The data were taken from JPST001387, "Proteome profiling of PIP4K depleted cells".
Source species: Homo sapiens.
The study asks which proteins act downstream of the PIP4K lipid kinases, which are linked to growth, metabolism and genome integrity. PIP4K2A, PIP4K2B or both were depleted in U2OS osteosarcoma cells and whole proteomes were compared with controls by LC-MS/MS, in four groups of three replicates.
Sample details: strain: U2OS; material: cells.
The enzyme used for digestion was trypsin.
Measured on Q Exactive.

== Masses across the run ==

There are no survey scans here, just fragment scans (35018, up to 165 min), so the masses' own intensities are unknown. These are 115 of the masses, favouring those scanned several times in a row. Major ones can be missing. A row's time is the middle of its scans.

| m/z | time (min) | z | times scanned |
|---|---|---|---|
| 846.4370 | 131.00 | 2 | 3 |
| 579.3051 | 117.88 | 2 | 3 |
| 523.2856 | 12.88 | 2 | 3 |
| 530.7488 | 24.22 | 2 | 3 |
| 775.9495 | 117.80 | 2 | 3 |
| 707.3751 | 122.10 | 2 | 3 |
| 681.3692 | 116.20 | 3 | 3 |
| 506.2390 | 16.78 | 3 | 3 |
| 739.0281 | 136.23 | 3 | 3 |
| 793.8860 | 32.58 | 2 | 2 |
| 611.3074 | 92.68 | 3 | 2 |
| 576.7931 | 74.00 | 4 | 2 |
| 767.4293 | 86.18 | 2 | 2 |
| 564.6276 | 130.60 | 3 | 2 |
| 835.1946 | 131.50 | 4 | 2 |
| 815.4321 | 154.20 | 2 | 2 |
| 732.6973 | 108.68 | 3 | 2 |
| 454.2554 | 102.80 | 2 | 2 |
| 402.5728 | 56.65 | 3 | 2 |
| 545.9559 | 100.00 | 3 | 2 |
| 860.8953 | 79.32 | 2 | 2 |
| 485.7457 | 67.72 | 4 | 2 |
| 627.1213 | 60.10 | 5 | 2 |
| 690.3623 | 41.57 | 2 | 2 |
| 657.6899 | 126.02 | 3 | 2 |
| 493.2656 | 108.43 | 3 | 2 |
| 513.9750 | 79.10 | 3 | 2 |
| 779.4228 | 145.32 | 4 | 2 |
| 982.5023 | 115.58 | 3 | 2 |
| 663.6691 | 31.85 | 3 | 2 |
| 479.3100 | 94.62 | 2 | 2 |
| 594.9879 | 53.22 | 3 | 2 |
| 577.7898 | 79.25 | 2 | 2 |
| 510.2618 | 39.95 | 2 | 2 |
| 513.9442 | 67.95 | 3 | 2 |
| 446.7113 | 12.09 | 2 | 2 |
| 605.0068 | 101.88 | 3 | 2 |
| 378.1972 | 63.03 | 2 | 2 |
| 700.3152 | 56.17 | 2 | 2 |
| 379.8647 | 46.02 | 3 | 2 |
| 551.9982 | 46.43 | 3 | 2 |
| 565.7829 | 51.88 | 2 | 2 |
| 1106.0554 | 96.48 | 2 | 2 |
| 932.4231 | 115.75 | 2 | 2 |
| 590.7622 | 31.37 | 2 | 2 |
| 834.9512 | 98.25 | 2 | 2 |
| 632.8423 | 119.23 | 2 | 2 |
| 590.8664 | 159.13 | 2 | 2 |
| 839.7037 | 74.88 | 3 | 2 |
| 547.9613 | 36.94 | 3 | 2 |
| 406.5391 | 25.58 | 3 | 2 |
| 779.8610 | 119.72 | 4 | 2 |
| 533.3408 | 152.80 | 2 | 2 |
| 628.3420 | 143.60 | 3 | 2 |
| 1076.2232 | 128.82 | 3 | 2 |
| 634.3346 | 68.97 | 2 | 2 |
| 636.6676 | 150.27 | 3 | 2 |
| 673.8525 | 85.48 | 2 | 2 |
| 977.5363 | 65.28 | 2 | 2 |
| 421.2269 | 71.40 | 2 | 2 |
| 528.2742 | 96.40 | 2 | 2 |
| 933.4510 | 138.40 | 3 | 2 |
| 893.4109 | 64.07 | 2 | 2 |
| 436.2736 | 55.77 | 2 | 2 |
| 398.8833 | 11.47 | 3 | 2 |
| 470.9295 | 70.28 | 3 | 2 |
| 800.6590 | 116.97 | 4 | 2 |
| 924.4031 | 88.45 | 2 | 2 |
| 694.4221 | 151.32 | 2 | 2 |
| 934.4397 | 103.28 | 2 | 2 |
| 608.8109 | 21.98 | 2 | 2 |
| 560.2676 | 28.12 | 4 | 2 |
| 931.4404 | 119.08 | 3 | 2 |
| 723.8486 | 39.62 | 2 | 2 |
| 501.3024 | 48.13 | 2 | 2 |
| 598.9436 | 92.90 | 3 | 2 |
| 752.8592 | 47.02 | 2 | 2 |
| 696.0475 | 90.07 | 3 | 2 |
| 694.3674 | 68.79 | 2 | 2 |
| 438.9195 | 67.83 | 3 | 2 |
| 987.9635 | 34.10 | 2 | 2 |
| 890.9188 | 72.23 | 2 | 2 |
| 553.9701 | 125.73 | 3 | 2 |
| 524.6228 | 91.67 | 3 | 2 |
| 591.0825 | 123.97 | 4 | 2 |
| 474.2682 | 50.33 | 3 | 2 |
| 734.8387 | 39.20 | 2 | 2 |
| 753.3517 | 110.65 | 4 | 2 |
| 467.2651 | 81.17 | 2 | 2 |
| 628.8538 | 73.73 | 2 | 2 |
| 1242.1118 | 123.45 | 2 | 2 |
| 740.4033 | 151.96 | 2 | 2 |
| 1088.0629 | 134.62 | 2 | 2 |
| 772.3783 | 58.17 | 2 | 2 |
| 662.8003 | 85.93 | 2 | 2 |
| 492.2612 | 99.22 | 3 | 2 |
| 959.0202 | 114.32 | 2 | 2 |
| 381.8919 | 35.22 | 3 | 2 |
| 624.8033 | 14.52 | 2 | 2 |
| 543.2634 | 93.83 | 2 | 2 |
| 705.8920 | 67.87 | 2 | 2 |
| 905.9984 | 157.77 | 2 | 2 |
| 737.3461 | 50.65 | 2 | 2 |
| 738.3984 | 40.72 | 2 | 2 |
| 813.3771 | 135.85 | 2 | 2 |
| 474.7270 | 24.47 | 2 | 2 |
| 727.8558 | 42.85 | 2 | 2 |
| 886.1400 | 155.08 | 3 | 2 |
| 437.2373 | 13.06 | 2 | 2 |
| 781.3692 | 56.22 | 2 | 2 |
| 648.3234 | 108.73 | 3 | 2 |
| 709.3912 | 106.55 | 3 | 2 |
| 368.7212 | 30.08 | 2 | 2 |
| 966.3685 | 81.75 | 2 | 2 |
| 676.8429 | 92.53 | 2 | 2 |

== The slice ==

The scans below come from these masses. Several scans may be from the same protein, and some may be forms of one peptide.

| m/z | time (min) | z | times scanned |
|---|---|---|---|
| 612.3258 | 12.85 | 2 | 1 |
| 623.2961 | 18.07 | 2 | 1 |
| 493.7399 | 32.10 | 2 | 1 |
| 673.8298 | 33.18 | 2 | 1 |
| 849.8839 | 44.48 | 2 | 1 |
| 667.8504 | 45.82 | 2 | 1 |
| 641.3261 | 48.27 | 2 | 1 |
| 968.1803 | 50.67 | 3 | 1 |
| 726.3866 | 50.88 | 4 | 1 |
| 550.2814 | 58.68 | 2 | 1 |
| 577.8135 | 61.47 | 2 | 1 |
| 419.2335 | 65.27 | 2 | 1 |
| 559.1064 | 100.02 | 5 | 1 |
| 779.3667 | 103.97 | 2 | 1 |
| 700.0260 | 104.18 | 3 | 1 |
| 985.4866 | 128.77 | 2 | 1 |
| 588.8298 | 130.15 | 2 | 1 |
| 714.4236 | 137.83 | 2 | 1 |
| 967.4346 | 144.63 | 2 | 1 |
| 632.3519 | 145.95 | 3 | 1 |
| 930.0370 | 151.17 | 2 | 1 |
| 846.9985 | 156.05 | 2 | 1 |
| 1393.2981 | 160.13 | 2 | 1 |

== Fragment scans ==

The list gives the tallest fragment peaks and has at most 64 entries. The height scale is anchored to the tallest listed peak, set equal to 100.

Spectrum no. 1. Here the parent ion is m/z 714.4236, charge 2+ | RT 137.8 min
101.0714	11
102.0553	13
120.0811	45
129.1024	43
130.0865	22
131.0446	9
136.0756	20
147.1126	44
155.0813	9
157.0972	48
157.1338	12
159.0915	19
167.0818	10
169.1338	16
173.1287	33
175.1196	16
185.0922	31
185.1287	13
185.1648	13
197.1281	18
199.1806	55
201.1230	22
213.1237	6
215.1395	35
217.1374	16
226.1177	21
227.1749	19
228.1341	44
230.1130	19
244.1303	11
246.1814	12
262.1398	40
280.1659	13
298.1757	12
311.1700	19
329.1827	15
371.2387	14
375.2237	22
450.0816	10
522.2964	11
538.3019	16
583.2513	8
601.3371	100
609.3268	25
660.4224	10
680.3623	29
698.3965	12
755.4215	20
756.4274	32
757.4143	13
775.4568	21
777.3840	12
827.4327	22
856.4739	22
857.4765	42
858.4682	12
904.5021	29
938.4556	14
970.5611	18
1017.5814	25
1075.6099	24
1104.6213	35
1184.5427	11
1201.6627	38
Ions assigned: y11++ = 601.3371 | a2+ = 199.1806 | y1+ = 147.1126 | y1-H2O+ = 129.1024 | y11+ = 1201.6627 | y10+ = 1104.6213 | y8+ = 904.5021 | y9+ = 1017.5814 | y1-NH3+ = 130.0865 | y7+ = 775.4568 | b2+ = 227.1749 | imm. E = 102.0553 | internal-LPS-H2O = 280.1659 | y2+ = 246.1814 | internal-LPS = 298.1757 | y6+ = 660.4224
Best candidate: ILPSLEDTLSLVK [confident]
Source protein: tRNA-dihydrouridine(20) synthase [NAD(P)+]-like (DUS2, Q9NX74)

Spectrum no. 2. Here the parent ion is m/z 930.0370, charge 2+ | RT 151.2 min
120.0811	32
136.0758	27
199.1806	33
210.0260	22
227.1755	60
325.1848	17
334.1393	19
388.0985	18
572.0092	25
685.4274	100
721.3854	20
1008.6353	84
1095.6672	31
Ions assigned: y6+ = 685.4274 | y9+ = 1008.6353 | b2+ = 227.1755 | a2+ = 199.1806 | imm. F = 120.0811 | y10+ = 1095.6672 | internal-FGE = 334.1393 | internal-PVQ = 325.1848
Best candidate: LLFGEGFSPLLPVQTIK [probable]
Source protein: Forkhead box protein M1 (FOXM1, Q08050)

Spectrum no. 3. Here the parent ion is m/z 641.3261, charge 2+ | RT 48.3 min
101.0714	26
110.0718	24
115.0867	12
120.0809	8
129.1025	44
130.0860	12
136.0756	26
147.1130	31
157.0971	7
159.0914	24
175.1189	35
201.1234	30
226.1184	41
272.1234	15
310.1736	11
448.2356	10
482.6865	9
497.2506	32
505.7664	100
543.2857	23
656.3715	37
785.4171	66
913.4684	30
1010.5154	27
Ions assigned: y9++ = 505.7664 | y7+ = 785.4171 | a2+ = 129.1025 | internal-PQ = 226.1184 | y6+ = 656.3715 | y1+ = 175.1189 | y9-NH3++ = 497.2506 | y8+ = 913.4684 | y9+ = 1010.5154 | imm. Q = 101.0714 | y5+ = 543.2857 | b3+ = 272.1234 | y8-H2O++ = 448.2356 | b2+ = 157.0971
Best candidate: VGDPQELN[-17.0265]GITR [likely]
Source protein: Fatty acid synthase (FASN, P49327), if the peptide is right

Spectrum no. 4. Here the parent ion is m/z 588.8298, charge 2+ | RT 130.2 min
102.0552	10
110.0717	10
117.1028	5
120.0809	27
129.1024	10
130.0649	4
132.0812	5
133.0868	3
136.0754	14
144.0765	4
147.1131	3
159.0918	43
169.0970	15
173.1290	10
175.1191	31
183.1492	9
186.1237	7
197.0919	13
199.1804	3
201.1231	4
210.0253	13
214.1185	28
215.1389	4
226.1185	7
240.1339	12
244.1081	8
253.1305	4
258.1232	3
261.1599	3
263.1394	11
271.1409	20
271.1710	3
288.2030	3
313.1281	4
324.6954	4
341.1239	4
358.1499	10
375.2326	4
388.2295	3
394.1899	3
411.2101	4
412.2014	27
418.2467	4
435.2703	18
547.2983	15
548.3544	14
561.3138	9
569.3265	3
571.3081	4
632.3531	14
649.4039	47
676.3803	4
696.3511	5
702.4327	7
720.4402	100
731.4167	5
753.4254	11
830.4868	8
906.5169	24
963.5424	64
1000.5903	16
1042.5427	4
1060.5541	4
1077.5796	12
Ions assigned: y6+ = 720.4402 | y8+ = 963.5424 | y5+ = 649.4039 | imm. W = 159.0918 | y1+ = 175.1191 | b2+ = 214.1185 | imm. F = 120.0809 | y7+ = 906.5169 | b3+ = 271.1409 | y3+ = 435.2703 | y4+ = 548.3544 | b2-NH3+ = 197.0919 | y9+ = 1077.5796 | internal-NGW = 358.1499 | internal-GW = 244.1081 | a2+ = 186.1237 | y6-H2O+ = 702.4327 | y3-NH3+ = 418.2467 | y9-NH3+ = 1060.5541 | internal-TL = 215.1389 | b3-H2O+ = 253.1305 | internal-LF = 261.1599 | y2+ = 288.2030 | internal-WA = 258.1232
Best candidate: VNGWATLFLR [confident]
Source protein: Integrin alpha-3 (ITGA3, P26006)

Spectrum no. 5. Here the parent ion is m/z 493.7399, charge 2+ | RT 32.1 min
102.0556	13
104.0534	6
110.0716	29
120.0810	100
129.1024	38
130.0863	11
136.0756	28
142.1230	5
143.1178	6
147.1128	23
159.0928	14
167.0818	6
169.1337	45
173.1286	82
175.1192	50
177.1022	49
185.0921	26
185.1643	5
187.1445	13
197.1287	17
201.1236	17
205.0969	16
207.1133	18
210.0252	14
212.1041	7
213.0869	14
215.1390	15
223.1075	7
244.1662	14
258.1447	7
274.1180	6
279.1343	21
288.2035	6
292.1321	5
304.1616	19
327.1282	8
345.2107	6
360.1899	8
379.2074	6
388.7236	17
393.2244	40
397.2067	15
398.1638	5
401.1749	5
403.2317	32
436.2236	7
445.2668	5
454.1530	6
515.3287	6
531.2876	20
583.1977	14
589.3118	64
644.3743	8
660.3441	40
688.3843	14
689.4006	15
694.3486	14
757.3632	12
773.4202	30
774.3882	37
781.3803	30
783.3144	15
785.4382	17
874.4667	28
Ions assigned: y4+ = 589.3118 | y1+ = 175.1192 | y5+ = 660.3441 | y6+ = 774.3882 | y3+ = 403.2317 | a2+ = 185.0921 | y2+ = 304.1616 | imm. W = 159.0928 | b2+ = 213.0869 | imm. E = 102.0556 | y6-NH3+ = 757.3632 | b3+ = 327.1282 | y7++ = 436.2236 | b4+ = 398.1638
Best candidate: DPNAWVER [confident]
Source protein: Beta-galactosidase (lacZ, P00722, Escherichia coli)

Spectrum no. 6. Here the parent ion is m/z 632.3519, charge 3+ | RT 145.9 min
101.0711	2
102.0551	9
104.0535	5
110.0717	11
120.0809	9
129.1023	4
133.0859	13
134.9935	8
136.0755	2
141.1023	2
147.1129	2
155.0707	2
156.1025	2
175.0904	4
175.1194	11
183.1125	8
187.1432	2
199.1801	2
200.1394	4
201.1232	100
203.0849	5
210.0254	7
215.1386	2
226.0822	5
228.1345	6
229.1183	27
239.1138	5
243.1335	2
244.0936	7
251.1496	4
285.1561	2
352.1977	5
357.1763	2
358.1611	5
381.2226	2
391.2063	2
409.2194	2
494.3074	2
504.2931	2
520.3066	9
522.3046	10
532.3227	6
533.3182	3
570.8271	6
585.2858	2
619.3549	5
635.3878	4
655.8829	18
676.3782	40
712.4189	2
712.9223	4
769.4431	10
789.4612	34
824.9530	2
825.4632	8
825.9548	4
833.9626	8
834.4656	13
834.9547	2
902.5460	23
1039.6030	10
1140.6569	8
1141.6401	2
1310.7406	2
Ions assigned: a2+ = 201.1232 | y6+ = 676.3782 | y7+ = 789.4612 | b2+ = 229.1183 | y8+ = 902.5460 | y12++ = 655.8829 | y15++ iso1 = 834.4656 | imm. H = 110.0717 | y1+ = 175.1194 | y9+ = 1039.6030 | y14++ = 769.4431 | y9++ = 520.3066 | imm. F = 120.0809 | imm. E = 102.0551 | y10+ = 1140.6569 | y15-NH3++ = 825.4632 | y15++ = 833.9626 | internal-EN = 244.0936 | y10++ = 570.8271 | y4+ = 532.3227 | internal-NL = 228.1345 | y5+ = 619.3549 | internal-LTH = 352.1977 | internal-EN-H2O = 226.0822 | internal-TH = 239.1138 | b3+ = 358.1611 | internal-NL-CO = 200.1394 | internal-HL = 251.1496 | internal-LT = 215.1386 | y15-H2O++ = 824.9530 | internal-GLTH = 409.2194 | y12+ = 1310.7406 | b5+ = 585.2858 | internal-LT-CO = 187.1432 | internal-LE = 243.1335 | internal-LEN = 357.1763 | y13++ = 712.4189 | internal-NLG = 285.1561
Best candidate: DLENLGLTHLIGSPFLR [confident]
Source protein: Nucleolar protein 10 (NOL10, Q9BSC4)

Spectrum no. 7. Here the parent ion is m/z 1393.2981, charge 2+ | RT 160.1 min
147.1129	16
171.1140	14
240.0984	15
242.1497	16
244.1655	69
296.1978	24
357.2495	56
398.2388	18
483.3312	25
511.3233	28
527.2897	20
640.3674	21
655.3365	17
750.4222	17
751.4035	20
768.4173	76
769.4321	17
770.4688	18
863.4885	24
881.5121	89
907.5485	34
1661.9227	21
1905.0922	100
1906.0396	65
Ions assigned: y17+ = 1905.0922 | b9+ = 881.5121 | b8+ = 768.4173 | y2+ = 244.1655 | y3+ = 357.2495 | b6+ = 511.3233 | a6+ = 483.3312 | internal-PVV = 296.1978 | b9-H2O+ = 863.4885 | b7+ = 640.3674 | b8-NH3+ = 751.4035 | y7+ = 770.4688 | b8-H2O+ = 750.4222 | b3+ = 242.1497 | y1+ = 147.1129 | internal-LG = 171.1140
Best candidate: ALGLGVEQLPVVFEDVVLHQATILPK [probable]
Source protein: Fatty acid synthase (FASN, P49327)

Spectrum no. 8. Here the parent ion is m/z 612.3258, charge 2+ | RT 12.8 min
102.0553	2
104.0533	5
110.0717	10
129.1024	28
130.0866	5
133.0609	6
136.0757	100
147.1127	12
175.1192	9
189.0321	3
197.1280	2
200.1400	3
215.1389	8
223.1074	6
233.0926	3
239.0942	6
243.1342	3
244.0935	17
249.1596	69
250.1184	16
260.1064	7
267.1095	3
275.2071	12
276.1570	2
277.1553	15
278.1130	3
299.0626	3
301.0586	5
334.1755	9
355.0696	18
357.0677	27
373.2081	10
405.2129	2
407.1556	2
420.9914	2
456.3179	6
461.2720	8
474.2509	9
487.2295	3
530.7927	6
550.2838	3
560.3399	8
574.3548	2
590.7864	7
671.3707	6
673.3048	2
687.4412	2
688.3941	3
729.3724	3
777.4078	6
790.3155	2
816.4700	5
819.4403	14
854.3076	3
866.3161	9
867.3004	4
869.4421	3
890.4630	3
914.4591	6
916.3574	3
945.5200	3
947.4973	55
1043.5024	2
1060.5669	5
Ions assigned: imm. Y = 136.0757 | a2+ = 249.1596 | y9+ = 947.4973 | y1-H2O+ = 129.1024 | b2+ = 277.1553 | y7+ = 819.4403 | y1+ = 147.1127 | y2+ = 275.2071 | y3-NH3+ = 373.2081 | b3+ = 334.1755 | y9++ = 474.2509 | y4+ = 461.2720 | y5+ = 560.3399 | internal-MQ = 260.1064 | y10++ = 530.7927 | y6-NH3+ = 671.3707 | imm. M = 104.0533 | y10+ = 1060.5669 | y1-NH3+ = 130.0866 | y6+ = 688.3941 | b4+ = 405.2129
Best candidate: YLGAMQVADKK [confident]
Source protein: Beta-catenin-like protein 1 (CTNNBL1, Q8WYA6)

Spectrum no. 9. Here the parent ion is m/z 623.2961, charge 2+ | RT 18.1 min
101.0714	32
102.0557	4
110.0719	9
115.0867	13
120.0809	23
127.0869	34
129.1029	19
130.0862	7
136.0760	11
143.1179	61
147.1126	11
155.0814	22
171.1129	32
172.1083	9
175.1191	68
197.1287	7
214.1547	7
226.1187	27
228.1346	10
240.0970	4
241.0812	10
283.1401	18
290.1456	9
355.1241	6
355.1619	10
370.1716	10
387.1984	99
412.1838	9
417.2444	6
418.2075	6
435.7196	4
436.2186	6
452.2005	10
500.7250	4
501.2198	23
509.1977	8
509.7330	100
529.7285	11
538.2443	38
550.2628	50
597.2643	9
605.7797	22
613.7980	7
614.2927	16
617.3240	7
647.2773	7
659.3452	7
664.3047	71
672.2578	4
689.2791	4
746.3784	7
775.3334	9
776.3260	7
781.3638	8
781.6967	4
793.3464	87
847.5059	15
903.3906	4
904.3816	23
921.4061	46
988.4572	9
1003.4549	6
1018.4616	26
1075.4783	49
Ions assigned: y8++ = 509.7330 | y3+ = 387.1984 | y6+ = 793.3464 | y5+ = 664.3047 | y1+ = 175.1191 | a2+ = 143.1179 | y4+ = 550.2628 | y9+ = 1075.4783 | y7+ = 921.4061 | y9++ = 538.2443 | internal-GP-CO = 127.0869 | imm. Q = 101.0714 | b2+ = 171.1129 | internal-PQ = 226.1187 | y8+ = 1018.4616 | y7-NH3+ = 904.3816 | y8-NH3++ = 501.2198 | internal-GP = 155.0814 | internal-GPQ = 283.1401 | parent-H2O++ = 614.2927 | y9-NH3++ = 529.7285 | imm. Y = 136.0760 | y7-H2O++ = 452.2005 | b3+ = 228.1346 | y3-NH3+ = 370.1716 | internal-PQE = 355.1619 | y2+ = 290.1456 | internal-GPQE = 412.1838 | y6-H2O+ = 775.3334 | y6-NH3+ = 776.3260 | y5-NH3+ = 647.2773 | b5-NH3+ = 436.2186 | y8-H2O++ = 500.7250 | imm. E = 102.0557 | y7-H2O+ = 903.3906
Best candidate: GLGPQENYPDR [confident]
Source protein: Beta-galactosidase (lacZ, P00722, Escherichia coli)

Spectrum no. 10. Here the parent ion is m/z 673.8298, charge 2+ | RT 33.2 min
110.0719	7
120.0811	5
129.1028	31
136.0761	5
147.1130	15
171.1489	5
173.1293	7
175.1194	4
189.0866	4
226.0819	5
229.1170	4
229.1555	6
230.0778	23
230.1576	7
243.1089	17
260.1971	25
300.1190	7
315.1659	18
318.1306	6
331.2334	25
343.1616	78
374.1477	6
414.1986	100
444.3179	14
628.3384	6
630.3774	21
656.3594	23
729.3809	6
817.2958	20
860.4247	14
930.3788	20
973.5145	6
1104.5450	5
Ions assigned: b2+ = 243.1089 | y8+ = 860.4247 | b3+ = 374.1477 | y9+ = 973.5145 | y6+ = 628.3384 | y7+ = 729.3809 | y10+ = 1104.5450 | b2-NH3+ = 226.0819 | y1+ = 175.1194
Best candidate: NQMLMTPTSAPR [probable]
Source protein: Inner centromere protein (INCENP, Q9NQS7)

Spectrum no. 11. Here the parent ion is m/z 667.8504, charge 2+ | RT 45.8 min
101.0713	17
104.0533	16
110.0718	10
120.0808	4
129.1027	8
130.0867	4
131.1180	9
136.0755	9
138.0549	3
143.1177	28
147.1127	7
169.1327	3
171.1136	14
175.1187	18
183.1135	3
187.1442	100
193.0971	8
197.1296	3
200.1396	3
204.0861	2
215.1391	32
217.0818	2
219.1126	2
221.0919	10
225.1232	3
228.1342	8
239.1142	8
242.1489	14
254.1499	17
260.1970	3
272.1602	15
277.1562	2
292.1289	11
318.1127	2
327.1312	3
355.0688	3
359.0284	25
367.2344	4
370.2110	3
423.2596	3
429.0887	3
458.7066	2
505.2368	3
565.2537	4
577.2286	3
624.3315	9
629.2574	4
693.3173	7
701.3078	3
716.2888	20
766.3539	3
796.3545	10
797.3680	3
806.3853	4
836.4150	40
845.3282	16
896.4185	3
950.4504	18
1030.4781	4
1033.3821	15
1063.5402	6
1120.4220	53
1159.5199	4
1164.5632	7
Ions assigned: y7+ = 836.4150 | a2+ = 143.1177 | y8+ = 950.4504 | b3-H2O+ = 254.1499 | b3+ = 272.1602 | b2+ = 171.1136 | imm. Y = 136.0755 | y5+ = 624.3315 | y1-H2O+ = 129.1027 | y1+ = 147.1127 | y9+ = 1063.5402 | y1-NH3+ = 130.0867 | b4-H2O+ = 367.2344 | internal-PDNSY = 577.2286 | y3+ = 423.2596 | internal-NPD = 327.1312 | y2+ = 260.1970
Best candidate: AVTLNPDNSYIK [confident]
Source protein: Interferon-induced protein with tetratricopeptide repeats 5 (IFIT5, Q13325)

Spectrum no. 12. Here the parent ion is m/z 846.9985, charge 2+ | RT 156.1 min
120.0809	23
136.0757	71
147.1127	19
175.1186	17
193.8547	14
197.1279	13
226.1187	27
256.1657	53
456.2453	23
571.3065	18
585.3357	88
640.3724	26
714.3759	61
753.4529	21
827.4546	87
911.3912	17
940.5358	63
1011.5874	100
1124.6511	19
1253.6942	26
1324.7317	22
Ions assigned: y9+ = 1011.5874 | y5+ = 585.3357 | y7+ = 827.4546 | y8+ = 940.5358 | y6+ = 714.3759 | b3+ = 256.1657 | y11+ = 1253.6942 | y12+ = 1324.7317 | b8+ = 753.4529 | y10+ = 1124.6511 | y1+ = 175.1186
Best candidate: AALLAELALLEPEALR [confident]
Source protein: UDP-N-acetylhexosamine pyrophosphorylase-like protein 1 (UAP1L1, Q3KQV9)

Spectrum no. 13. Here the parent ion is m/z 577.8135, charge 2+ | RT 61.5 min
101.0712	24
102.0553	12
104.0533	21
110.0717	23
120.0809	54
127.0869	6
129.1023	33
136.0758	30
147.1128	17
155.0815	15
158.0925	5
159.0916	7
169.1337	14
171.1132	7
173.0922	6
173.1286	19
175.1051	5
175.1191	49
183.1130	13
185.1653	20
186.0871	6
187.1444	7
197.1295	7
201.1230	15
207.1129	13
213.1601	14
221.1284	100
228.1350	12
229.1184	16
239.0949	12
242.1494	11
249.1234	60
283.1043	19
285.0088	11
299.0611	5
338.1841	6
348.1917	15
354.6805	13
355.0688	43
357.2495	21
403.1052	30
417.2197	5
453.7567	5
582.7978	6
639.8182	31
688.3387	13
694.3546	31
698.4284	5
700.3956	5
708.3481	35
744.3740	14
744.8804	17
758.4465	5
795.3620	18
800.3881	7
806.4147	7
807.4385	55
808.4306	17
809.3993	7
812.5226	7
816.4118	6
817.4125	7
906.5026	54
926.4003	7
Ions assigned: a2+ = 221.1284 | b2+ = 249.1234 | y6+ = 807.4385 | y7+ = 906.5026 | imm. F = 120.0809 | y1+ = 175.1191 | y5+ = 694.3546 | b3+ = 348.1917 | imm. E = 102.0553 | y1-NH3+ = 158.0925 | y7++ = 453.7567
Best candidate: TFVLDEFKR [probable]
Source protein: Elongation factor 1-gamma (EEF1G, P26641)

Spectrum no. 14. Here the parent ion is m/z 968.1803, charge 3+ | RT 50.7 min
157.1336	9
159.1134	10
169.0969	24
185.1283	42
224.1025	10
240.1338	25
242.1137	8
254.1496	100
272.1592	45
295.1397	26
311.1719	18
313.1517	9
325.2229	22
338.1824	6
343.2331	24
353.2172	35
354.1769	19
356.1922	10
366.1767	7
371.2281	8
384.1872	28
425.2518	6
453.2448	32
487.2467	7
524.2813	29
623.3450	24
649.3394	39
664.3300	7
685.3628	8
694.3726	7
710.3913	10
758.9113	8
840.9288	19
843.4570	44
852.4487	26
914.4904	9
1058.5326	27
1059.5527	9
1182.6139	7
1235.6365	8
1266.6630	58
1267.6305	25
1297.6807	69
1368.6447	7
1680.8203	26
Ions assigned: b3-H2O+ = 254.1496 | y14+ = 1297.6807 | y30++ = 1266.6630 | b3+ = 272.1592 | y8+ = 843.4570 | b2+ = 185.1283 | y14++ = 649.3394 | b4-H2O+ = 353.2172 | internal-PAGGAV = 453.2448 | internal-PGSAA = 384.1872 | y11+ = 1058.5326 | internal-AAP = 240.1338 | internal-PA = 169.0969 | a4+ = 343.2331 | internal-PAGGA = 354.1769 | y19++ = 840.9288 | internal-AAPA = 311.1719 | internal-PGS-H2O = 224.1025 | internal-APGS = 313.1517 | y9+ = 914.4904 | a2+ = 157.1336 | internal-PGS = 242.1137 | b4+ = 371.2281 | y28++ = 1182.6139 | y6++ = 338.1824
Best candidate: LASVPAGGAVAVSAAPGSAAPAAGSAPAAAEEKK [probable]
Source protein: Large ribosomal subunit protein P2 (RPLP2, P05387)

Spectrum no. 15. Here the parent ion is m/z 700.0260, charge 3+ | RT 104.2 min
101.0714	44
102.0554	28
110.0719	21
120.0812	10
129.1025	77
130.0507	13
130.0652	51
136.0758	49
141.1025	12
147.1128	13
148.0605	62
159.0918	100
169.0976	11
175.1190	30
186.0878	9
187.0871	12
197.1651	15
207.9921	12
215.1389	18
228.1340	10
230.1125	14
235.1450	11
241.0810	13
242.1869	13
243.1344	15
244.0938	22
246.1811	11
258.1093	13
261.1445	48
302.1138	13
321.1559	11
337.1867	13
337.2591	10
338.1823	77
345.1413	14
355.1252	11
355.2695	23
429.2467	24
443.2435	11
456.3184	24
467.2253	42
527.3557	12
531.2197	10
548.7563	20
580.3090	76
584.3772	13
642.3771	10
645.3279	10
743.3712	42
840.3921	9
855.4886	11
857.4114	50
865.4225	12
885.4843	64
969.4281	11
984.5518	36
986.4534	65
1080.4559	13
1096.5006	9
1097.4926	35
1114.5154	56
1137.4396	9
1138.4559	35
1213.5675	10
Ions assigned: imm. W = 159.0918 | y2+ = 338.1823 | y4+ = 580.3090 | y7+ = 986.4534 | b7+ = 885.4843 | y8+ = 1114.5154 | y6+ = 857.4114 | imm. Y = 136.0758 | imm. Q = 101.0714 | y3+ = 467.2253 | y5+ = 743.3712 | b8+ = 984.5518 | y8-NH3+ = 1097.4926 | y1+ = 175.1190 | imm. E = 102.0554 | b4+ = 456.3184 | b3+ = 355.2695 | internal-QD = 244.0938 | y8-H2O++ = 548.7563 | internal-LT = 215.1389 | internal-LE = 243.1344 | internal-TQ = 230.1125 | internal-TQD = 345.1413 | b5+ = 584.3772 | internal-DW = 302.1138 | internal-QE = 258.1093 | b2+ = 242.1869 | y7-NH3+ = 969.4281 | y2-NH3+ = 321.1559 | b7++ = 443.2435 | internal-TQDW = 531.2197 | internal-VQ = 228.1340 | b3-H2O+ = 337.2591 | y6-NH3+ = 840.3921 | y8-H2O+ = 1096.5006
Best candidate: KLLTQDWVQENYLEYR [confident]
Source protein: Melanoma-associated antigen 4 (MAGEA4, P43358) (or a close relative)

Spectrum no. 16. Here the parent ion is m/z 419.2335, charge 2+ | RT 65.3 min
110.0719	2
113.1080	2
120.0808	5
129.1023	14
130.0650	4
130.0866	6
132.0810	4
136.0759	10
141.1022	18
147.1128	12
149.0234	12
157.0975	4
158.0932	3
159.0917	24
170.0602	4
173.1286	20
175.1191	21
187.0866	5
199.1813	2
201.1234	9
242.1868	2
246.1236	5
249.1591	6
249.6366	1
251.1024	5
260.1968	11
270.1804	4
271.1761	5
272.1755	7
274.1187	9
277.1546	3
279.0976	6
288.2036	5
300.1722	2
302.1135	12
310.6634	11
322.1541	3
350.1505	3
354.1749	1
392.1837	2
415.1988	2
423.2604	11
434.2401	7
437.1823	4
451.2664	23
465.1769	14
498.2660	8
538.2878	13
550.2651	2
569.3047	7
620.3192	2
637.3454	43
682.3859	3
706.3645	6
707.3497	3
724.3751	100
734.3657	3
Ions assigned: y6+ = 724.3751 | y5+ = 637.3454 | a2+ = 173.1286 | y1-H2O+ = 129.1023 | y1+ = 147.1128 | y5-NH3++ = 310.6634 | imm. Y = 136.0759 | b2+ = 201.1234 | y1-NH3+ = 130.0866 | y6-H2O+ = 706.3645 | y6-NH3+ = 707.3497 | y5-NH3+ = 620.3192 | y6-NH3++ = 354.1749
Best candidate: LSRGNYK [likely]; LSGRNYK [unlikely]
The peaks leave doubt about the order of one residue pair.
Source protein: SR-related and CTD-associated factor 4 (SCAF4, O95104), if the peptide is right

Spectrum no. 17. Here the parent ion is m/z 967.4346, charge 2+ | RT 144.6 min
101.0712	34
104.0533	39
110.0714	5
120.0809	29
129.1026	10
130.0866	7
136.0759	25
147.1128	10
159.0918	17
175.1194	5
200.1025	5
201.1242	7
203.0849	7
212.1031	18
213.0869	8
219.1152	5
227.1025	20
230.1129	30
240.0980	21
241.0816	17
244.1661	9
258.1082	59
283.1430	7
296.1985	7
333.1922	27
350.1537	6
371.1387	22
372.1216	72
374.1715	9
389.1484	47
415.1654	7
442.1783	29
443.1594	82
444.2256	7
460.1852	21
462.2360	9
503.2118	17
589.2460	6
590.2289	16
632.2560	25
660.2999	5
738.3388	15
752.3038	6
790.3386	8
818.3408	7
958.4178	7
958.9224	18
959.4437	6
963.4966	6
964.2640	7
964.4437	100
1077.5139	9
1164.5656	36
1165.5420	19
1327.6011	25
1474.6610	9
Ions assigned: y7+ = 964.4437 | b4-NH3+ = 443.1594 | b3-NH3+ = 372.1216 | b2+ = 258.1082 | b3+ = 389.1484 | imm. M = 104.0533 | y9+ = 1164.5656 | a1+ = 101.0712 | a2+ = 230.1129 | b4-H2O+ = 442.1783 | imm. F = 120.0809 | y2+ = 333.1922 | imm. Y = 136.0759 | y10+ = 1327.6011 | internal-PEFEE = 632.2560 | b3-H2O+ = 371.1387 | b2-H2O+ = 240.0980 | b4+ = 460.1852 | internal-PE = 227.1025 | parent-NH3++ = 958.9224 | internal-PEFE = 503.2118 | b2-NH3+ = 241.0816 | imm. W = 159.0918 | b5-NH3+ = 590.2289 | y5+ = 738.3388 | y1+ = 147.1128 | y1-H2O+ = 129.1026 | y8+ = 1077.5139 | y3+ = 462.2360 | internal-PEF = 374.1715 | y11+ = 1474.6610 | internal-SL = 201.1242 | y1-NH3+ = 130.0866 | parent-H2O++ = 958.4178 | y3-H2O+ = 444.2256 | internal-MA = 203.0849 | b6-H2O+ = 752.3038 | internal-MAF = 350.1537 | b5-H2O+ = 589.2460
Best candidate: QEMAFYSLPEFEEWK [confident]
Source protein: DNA topoisomerase 2-alpha (TOP2A, P11388)

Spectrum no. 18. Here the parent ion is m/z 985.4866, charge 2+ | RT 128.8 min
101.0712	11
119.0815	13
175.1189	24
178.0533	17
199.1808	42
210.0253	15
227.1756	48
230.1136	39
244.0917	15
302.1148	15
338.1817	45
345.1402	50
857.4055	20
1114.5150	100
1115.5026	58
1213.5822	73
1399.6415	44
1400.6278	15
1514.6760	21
Against scan 15, this peptide measures about 128.10 Da lighter. Recurring here: that scan's y1+, y2+, y6+ and y8+. Shifted by that mass: scan 15's b3+ to 227.1756 (b2+ here).
Ions assigned: y8+ = 1114.5150 | y9+ = 1213.5822 | internal-TQD = 345.1402 | b2+ = 227.1756 | y2+ = 338.1817 | a2+ = 199.1808 | internal-TQ = 230.1136 | y1+ = 175.1189 | y11+ = 1514.6760 | y6+ = 857.4055 | internal-QD = 244.0917 | internal-DW = 302.1148 | imm. Q = 101.0712
Best candidate: LLTQDWVQENYLEYR [confident]
Source protein: Melanoma-associated antigen 4 (MAGEA4, P43358) (or a close relative)

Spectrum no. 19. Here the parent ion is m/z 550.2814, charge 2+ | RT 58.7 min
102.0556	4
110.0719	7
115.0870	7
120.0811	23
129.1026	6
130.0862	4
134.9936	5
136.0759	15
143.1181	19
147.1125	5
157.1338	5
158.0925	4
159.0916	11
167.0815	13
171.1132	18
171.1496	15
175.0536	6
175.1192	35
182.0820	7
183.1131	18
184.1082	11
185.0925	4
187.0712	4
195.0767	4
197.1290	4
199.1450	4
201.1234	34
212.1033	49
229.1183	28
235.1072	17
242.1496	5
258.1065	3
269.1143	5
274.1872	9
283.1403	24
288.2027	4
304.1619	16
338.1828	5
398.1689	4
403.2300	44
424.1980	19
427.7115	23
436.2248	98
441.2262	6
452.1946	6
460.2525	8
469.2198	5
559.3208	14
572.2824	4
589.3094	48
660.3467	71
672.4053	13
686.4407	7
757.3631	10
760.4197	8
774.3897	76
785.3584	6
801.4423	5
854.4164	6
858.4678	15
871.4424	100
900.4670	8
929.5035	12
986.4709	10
Relative to scan 5, the neutral mass is about 113.08 Da heavier. The peaks in common include scan 5's y1+, y2+, y3+, y4+, y5+, y6+ and y7++.
Ions assigned: y7+ = 871.4424 | y7++ = 436.2248 | y6+ = 774.3897 | y5+ = 660.3467 | internal-PN = 212.1033 | y4+ = 589.3094 | y3+ = 403.2300 | y1+ = 175.1192 | a2+ = 201.1234 | b2+ = 229.1183 | internal-PNA = 283.1403 | y7-NH3++ = 427.7115 | y2+ = 304.1619 | internal-PN-CO = 184.1082 | imm. W = 159.0916 | y6-NH3+ = 757.3631 | y8+ = 986.4709 | y7-NH3+ = 854.4164 | internal-PNAW = 469.2198 | internal-DPNA = 398.1689 | y1-NH3+ = 158.0925 | y4-NH3+ = 572.2824 | imm. E = 102.0556
Best candidate: IDPNAWVER [confident]
Source protein: Beta-galactosidase (lacZ, P00722, Escherichia coli)

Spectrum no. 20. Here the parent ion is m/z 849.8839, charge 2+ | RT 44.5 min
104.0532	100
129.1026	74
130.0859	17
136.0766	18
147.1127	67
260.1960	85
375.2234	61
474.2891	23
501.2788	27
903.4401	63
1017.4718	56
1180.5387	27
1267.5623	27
Ions assigned: imm. M = 104.0532 | y2+ = 260.1960 | a2+ = 129.1026 | y1+ = 147.1127 | y8+ = 903.4401 | y3+ = 375.2234 | y9+ = 1017.4718 | y10+ = 1180.5387 | y11+ = 1267.5623 | y4+ = 474.2891 | imm. Y = 136.0766 | y1-NH3+ = 130.0859
Best candidate: VGMGSSYNGQDEVDIK [confident]
Source protein: Alpha-ketoglutarate-dependent dioxygenase FTO (FTO, Q9C0B1)

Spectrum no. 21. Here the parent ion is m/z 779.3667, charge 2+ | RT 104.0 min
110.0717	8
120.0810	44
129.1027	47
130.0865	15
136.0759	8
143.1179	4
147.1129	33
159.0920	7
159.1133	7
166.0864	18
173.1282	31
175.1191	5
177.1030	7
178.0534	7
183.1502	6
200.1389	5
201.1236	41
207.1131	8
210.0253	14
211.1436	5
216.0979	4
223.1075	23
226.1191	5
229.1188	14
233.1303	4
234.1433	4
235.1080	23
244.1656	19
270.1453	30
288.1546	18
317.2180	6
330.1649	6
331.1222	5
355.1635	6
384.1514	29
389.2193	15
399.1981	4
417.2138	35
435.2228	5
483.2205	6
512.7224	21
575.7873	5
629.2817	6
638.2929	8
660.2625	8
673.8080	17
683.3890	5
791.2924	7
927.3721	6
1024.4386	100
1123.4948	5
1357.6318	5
Ions assigned: y9+ = 1024.4386 | y1-H2O+ = 129.1027 | imm. F = 120.0810 | b2+ = 201.1236 | b4-H2O+ = 417.2138 | y1+ = 147.1129 | a2+ = 173.1282 | b3-H2O+ = 270.1453 | internal-PGND = 384.1514 | internal-SF = 235.1080 | y9++ = 512.7224 | b3+ = 288.1546 | y1-NH3+ = 130.0865 | internal-PGNDFE = 660.2625 | internal-SF-CO = 207.1131 | y8+ = 927.3721 | y10+ = 1123.4948 | y12+ = 1357.6318 | b4+ = 435.2228 | y2+ = 234.1433
Best candidate: SLSFVPGNDFEMSK [confident]
Source protein: AT-rich interactive domain-containing protein 1A (ARID1A, O14497)

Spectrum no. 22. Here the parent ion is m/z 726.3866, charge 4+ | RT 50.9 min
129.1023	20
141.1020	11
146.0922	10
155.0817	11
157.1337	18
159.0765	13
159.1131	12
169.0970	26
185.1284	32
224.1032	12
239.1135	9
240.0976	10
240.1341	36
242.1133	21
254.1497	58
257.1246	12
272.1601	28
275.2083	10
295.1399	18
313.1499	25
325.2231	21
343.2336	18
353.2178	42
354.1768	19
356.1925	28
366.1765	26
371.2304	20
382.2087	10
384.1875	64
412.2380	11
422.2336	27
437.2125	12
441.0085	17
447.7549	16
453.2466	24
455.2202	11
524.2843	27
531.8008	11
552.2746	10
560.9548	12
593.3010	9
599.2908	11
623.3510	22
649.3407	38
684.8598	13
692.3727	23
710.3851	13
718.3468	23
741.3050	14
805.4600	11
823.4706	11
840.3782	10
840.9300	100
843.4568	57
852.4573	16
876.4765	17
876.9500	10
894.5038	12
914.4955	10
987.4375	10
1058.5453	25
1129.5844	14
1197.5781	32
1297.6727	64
Same neutral mass as scan 14, in a different charge state and at about the same time. Shared peaks include scan 14's b3+, b4+, y8+, y9+, y11+, y14+, y14++ and y19++.
Ions assigned: y19++ = 840.9300 | internal-PGSAA = 384.1875 | y14+ = 1297.6727 | b3-H2O+ = 254.1497 | y8+ = 843.4568 | b4-H2O+ = 353.2178 | y14++ = 649.3407 | internal-AAP = 240.1341 | b2+ = 185.1284 | b3+ = 272.1601 | y8++ = 422.2336 | internal-PA = 169.0970 | internal-APGS = 313.1499 | y11+ = 1058.5453 | internal-PAGGAV = 453.2466 | internal-PGS = 242.1133 | b4+ = 371.2304 | y1-H2O+ = 129.1023 | a4+ = 343.2336 | a2+ = 157.1337 | y12+ = 1129.5844 | internal-AS = 159.0765 | y15++ = 684.8598 | internal-PGS-H2O = 224.1032 | y19+++ = 560.9548 | b11+ = 894.5038 | internal-PA-CO = 141.1020 | b10+ = 823.4706 | internal-PG = 155.0817 | b10-H2O+ = 805.4600 | y9+ = 914.4955 | y2+ = 275.2083
Best candidate: LASVPAGGAVAVSAAPGSAAPAAGSAPAAAEEKK [probable]
Source protein: Large ribosomal subunit protein P2 (RPLP2, P05387)
Apparently also in the isolation window: QQPLFVSGGDDYK (2+), giving b2+ = 257.1246 | b3+ = 354.1768 | y7+ = 741.3050 | y8+ = 840.3782 | y9+ = 987.4375 | y11+ = 1197.5781

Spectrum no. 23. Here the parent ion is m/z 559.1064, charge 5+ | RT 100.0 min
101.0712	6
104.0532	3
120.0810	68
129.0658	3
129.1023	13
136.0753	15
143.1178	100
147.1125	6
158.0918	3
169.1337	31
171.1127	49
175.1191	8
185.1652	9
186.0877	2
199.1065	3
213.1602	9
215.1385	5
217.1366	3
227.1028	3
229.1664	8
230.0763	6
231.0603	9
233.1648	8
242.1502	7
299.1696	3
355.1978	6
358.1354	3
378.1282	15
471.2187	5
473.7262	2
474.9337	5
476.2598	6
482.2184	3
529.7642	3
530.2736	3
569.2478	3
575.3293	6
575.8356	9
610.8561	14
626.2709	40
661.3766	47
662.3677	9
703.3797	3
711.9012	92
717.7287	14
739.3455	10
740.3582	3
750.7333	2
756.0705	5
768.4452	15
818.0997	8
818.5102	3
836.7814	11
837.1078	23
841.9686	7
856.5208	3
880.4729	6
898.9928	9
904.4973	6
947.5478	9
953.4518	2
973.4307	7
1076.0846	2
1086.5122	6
Ions assigned: a2+ = 143.1178 | y13++ = 711.9012 | imm. F = 120.0810 | b2+ = 171.1127 | y12++ = 661.3766 | y14++ = 768.4452 | y11++ = 610.8561 | y19+++ = 717.7287 | y23+++ = 836.7814 | internal-VL-CO = 185.1652 | y16++ = 898.9928 | internal-VL = 213.1602 | y10++ iso1 = 575.8356 | y1+ = 175.1191 | y15++ = 841.9686 | internal-LGA = 242.1502 | y10++ = 575.3293 | y4+ = 476.2598 | internal-PEK = 355.1978 | internal-GA-CO = 101.0712 | y8+ = 880.4729 | internal-ND = 230.0763 | internal-LT = 215.1385 | y20+++ = 756.0705 | y13+++ = 474.9337 | y1-NH3+ = 158.0918 | internal-PE = 227.1028 | internal-GAND = 358.1354 | internal-PE-CO = 199.1065 | y13-NH3++ = 703.3797 | internal-GA = 129.0658 | y19++ = 1076.0846 | internal-AN = 186.0877
Best candidate: AVLGANDPEKNFLTTAIRPHGIFGPR [confident]
Source protein: Sterol-4-alpha-carboxylate 3-dehydrogenase, decarboxylating (NSDHL, Q15738)

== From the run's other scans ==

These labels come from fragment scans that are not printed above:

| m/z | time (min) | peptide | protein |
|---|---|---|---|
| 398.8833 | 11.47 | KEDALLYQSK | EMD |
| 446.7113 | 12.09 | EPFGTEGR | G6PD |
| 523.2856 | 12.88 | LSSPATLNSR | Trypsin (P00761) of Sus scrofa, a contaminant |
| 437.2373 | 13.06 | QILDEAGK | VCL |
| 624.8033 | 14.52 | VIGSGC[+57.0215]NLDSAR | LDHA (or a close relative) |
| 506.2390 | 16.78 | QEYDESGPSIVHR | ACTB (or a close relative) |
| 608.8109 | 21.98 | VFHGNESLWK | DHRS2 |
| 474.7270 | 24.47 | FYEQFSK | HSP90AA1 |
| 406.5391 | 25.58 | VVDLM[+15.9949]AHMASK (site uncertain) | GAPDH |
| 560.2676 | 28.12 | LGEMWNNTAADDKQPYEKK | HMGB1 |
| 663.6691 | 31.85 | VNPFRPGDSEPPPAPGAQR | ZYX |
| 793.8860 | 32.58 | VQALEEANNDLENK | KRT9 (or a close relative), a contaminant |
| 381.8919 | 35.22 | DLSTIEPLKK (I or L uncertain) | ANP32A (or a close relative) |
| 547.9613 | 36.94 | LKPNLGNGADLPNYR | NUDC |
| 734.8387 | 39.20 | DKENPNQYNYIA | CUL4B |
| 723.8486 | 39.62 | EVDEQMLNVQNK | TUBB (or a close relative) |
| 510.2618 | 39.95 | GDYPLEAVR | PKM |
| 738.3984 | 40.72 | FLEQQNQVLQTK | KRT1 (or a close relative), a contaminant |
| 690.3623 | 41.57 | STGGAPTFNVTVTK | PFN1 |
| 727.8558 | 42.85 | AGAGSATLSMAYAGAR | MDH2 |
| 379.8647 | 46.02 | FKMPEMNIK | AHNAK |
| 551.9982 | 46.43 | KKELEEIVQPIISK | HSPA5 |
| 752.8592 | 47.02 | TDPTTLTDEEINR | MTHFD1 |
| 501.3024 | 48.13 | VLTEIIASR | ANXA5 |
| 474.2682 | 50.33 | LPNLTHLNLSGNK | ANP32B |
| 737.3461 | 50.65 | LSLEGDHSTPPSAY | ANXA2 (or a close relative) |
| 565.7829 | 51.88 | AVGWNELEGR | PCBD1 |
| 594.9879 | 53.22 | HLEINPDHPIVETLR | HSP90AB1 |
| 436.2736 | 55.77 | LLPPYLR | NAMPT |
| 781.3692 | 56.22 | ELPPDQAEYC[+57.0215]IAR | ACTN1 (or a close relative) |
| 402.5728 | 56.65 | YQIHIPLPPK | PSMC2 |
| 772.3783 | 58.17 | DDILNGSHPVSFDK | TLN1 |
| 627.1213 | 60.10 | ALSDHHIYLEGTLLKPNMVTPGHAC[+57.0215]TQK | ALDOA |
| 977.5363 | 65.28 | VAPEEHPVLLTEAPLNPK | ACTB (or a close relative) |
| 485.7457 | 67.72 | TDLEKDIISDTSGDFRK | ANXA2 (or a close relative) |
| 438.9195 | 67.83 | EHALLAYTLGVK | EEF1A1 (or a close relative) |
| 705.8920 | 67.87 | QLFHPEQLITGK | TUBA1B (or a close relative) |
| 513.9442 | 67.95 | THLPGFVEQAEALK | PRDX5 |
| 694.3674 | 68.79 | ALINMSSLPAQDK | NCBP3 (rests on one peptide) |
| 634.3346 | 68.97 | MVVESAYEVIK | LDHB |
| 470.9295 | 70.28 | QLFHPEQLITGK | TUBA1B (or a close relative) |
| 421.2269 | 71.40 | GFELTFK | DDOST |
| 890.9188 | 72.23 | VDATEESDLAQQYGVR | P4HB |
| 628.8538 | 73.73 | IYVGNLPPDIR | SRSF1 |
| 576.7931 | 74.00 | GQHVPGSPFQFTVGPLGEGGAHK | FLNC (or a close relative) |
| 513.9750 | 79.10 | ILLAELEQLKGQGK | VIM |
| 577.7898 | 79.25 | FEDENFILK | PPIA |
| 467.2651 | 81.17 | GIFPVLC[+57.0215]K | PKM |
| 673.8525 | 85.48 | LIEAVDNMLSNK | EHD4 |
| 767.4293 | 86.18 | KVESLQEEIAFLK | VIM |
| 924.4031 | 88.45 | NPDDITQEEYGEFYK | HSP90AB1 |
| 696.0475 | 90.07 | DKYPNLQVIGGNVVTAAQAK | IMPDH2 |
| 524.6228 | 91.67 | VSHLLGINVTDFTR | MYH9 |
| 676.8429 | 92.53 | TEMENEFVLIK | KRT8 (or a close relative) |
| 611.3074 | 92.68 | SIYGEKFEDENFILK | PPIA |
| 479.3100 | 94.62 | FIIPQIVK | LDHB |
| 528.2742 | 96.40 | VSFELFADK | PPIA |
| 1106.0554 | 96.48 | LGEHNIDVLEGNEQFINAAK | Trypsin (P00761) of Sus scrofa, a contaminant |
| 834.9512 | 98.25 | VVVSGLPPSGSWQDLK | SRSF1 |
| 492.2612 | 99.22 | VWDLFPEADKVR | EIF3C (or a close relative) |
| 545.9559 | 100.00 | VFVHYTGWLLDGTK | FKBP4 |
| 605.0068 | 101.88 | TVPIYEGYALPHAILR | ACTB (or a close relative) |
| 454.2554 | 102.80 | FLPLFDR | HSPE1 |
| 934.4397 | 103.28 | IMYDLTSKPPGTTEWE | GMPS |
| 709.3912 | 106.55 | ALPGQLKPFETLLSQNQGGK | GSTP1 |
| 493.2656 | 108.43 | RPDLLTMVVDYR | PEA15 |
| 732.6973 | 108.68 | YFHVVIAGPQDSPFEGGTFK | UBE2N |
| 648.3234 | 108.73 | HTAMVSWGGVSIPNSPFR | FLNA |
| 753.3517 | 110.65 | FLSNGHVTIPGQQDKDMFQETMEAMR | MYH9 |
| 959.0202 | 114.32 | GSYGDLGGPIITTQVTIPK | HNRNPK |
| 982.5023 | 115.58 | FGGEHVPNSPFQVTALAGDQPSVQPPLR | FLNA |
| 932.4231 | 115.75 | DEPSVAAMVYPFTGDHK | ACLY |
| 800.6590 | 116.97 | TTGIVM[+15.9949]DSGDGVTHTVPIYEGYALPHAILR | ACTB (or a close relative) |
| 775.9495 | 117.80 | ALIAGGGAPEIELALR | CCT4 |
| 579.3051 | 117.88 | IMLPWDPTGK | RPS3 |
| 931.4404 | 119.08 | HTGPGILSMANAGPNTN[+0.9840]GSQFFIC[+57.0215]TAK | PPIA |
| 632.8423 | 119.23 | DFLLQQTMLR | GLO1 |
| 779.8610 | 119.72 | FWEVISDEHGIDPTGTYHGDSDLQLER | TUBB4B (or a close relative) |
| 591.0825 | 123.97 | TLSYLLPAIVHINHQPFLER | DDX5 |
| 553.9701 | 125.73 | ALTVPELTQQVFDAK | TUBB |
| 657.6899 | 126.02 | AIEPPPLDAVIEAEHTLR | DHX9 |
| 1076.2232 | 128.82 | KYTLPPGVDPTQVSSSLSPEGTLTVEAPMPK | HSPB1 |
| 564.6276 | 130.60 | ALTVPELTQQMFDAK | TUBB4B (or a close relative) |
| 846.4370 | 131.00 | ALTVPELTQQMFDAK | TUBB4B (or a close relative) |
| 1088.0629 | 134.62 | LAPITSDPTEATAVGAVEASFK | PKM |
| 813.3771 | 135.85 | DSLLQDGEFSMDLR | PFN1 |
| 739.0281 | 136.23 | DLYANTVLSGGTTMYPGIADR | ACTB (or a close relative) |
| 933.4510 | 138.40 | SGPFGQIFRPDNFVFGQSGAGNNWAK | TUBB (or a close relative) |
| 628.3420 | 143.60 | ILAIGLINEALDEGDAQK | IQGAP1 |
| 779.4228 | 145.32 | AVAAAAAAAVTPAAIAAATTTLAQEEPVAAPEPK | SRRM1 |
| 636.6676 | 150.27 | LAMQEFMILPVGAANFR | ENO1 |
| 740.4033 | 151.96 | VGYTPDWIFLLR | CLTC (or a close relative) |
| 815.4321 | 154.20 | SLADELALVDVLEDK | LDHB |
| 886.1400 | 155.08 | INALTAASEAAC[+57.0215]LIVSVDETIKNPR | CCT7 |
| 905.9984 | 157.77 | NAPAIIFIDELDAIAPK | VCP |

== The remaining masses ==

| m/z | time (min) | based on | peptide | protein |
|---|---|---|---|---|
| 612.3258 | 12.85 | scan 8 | YLGAMQVADKK | CTNNBL1 |
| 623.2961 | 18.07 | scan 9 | GLGPQENYPDR | lacZ |
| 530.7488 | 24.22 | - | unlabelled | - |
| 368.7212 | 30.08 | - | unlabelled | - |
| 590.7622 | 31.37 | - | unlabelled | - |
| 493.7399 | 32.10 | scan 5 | DPNAWVER | lacZ |
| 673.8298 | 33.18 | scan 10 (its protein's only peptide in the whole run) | NQMLMTPTSAPR | INCENP (rests on one peptide) |
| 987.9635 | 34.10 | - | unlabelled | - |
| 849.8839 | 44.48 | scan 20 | VGMGSSYNGQDEVDIK | FTO |
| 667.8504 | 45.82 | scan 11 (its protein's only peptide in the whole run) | AVTLNPDNSYIK | IFIT5 (rests on one peptide) |
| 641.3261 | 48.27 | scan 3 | VGDPQELN[-17.0265]GITR (uncertain) | FASN, if the peptide is right |
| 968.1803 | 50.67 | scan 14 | LASVPAGGAVAVSAAPGSAAPAAGSAPAAAEEKK | RPLP2 |
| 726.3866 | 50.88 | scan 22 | LASVPAGGAVAVSAAPGSAAPAAGSAPAAAEEKK | RPLP2 |
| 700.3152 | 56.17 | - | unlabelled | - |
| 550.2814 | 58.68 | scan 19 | IDPNAWVER | lacZ |
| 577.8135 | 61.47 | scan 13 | TFVLDEFKR | EEF1G |
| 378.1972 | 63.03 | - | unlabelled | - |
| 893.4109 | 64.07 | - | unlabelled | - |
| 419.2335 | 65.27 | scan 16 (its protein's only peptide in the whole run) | LSRGNYK (uncertain) | SCAF4, if the peptide is right (rests on one peptide) |
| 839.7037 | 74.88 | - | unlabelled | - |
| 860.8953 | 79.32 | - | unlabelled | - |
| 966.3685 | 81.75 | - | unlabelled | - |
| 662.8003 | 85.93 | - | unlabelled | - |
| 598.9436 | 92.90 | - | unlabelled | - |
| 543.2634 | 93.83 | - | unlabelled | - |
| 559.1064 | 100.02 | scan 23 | AVLGANDPEKNFLTTAIRPHGIFGPR | NSDHL |
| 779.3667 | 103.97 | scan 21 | SLSFVPGNDFEMSK | ARID1A |
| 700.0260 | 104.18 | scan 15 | KLLTQDWVQENYLEYR | MAGEA4 (or a close relative) |
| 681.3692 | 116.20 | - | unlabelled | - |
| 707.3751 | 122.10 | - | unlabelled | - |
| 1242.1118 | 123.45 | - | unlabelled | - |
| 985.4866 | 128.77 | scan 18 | LLTQDWVQENYLEYR | MAGEA4 (or a close relative) |
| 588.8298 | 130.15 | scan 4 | VNGWATLFLR | ITGA3 |
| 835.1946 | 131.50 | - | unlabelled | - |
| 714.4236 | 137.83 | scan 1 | ILPSLEDTLSLVK | DUS2 |
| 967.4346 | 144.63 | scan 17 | QEMAFYSLPEFEEWK | TOP2A |
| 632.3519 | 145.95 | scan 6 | DLENLGLTHLIGSPFLR | NOL10 |
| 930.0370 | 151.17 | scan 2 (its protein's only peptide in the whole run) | LLFGEGFSPLLPVQTIK | FOXM1 (rests on one peptide) |
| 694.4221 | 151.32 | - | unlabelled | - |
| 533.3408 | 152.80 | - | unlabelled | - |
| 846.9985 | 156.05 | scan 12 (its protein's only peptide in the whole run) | AALLAELALLEPEALR | UAP1L1 (rests on one peptide) |
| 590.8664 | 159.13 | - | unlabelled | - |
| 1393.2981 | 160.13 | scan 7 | ALGLGVEQLPVVFEDVVLHQATILPK | FASN |

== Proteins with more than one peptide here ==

- Scans 5, 9 and 19: 3 peptides of Beta-galactosidase (lacZ, P00722, Escherichia coli). These scans cover residues 802-810 and 900-910 of its 1024 residues.
- Scans 15 and 18: 2 peptides of Melanoma-associated antigen 4 (MAGEA4, P43358). These scans cover residues 245-260 of its 317 residues. Each could also come from a close relative.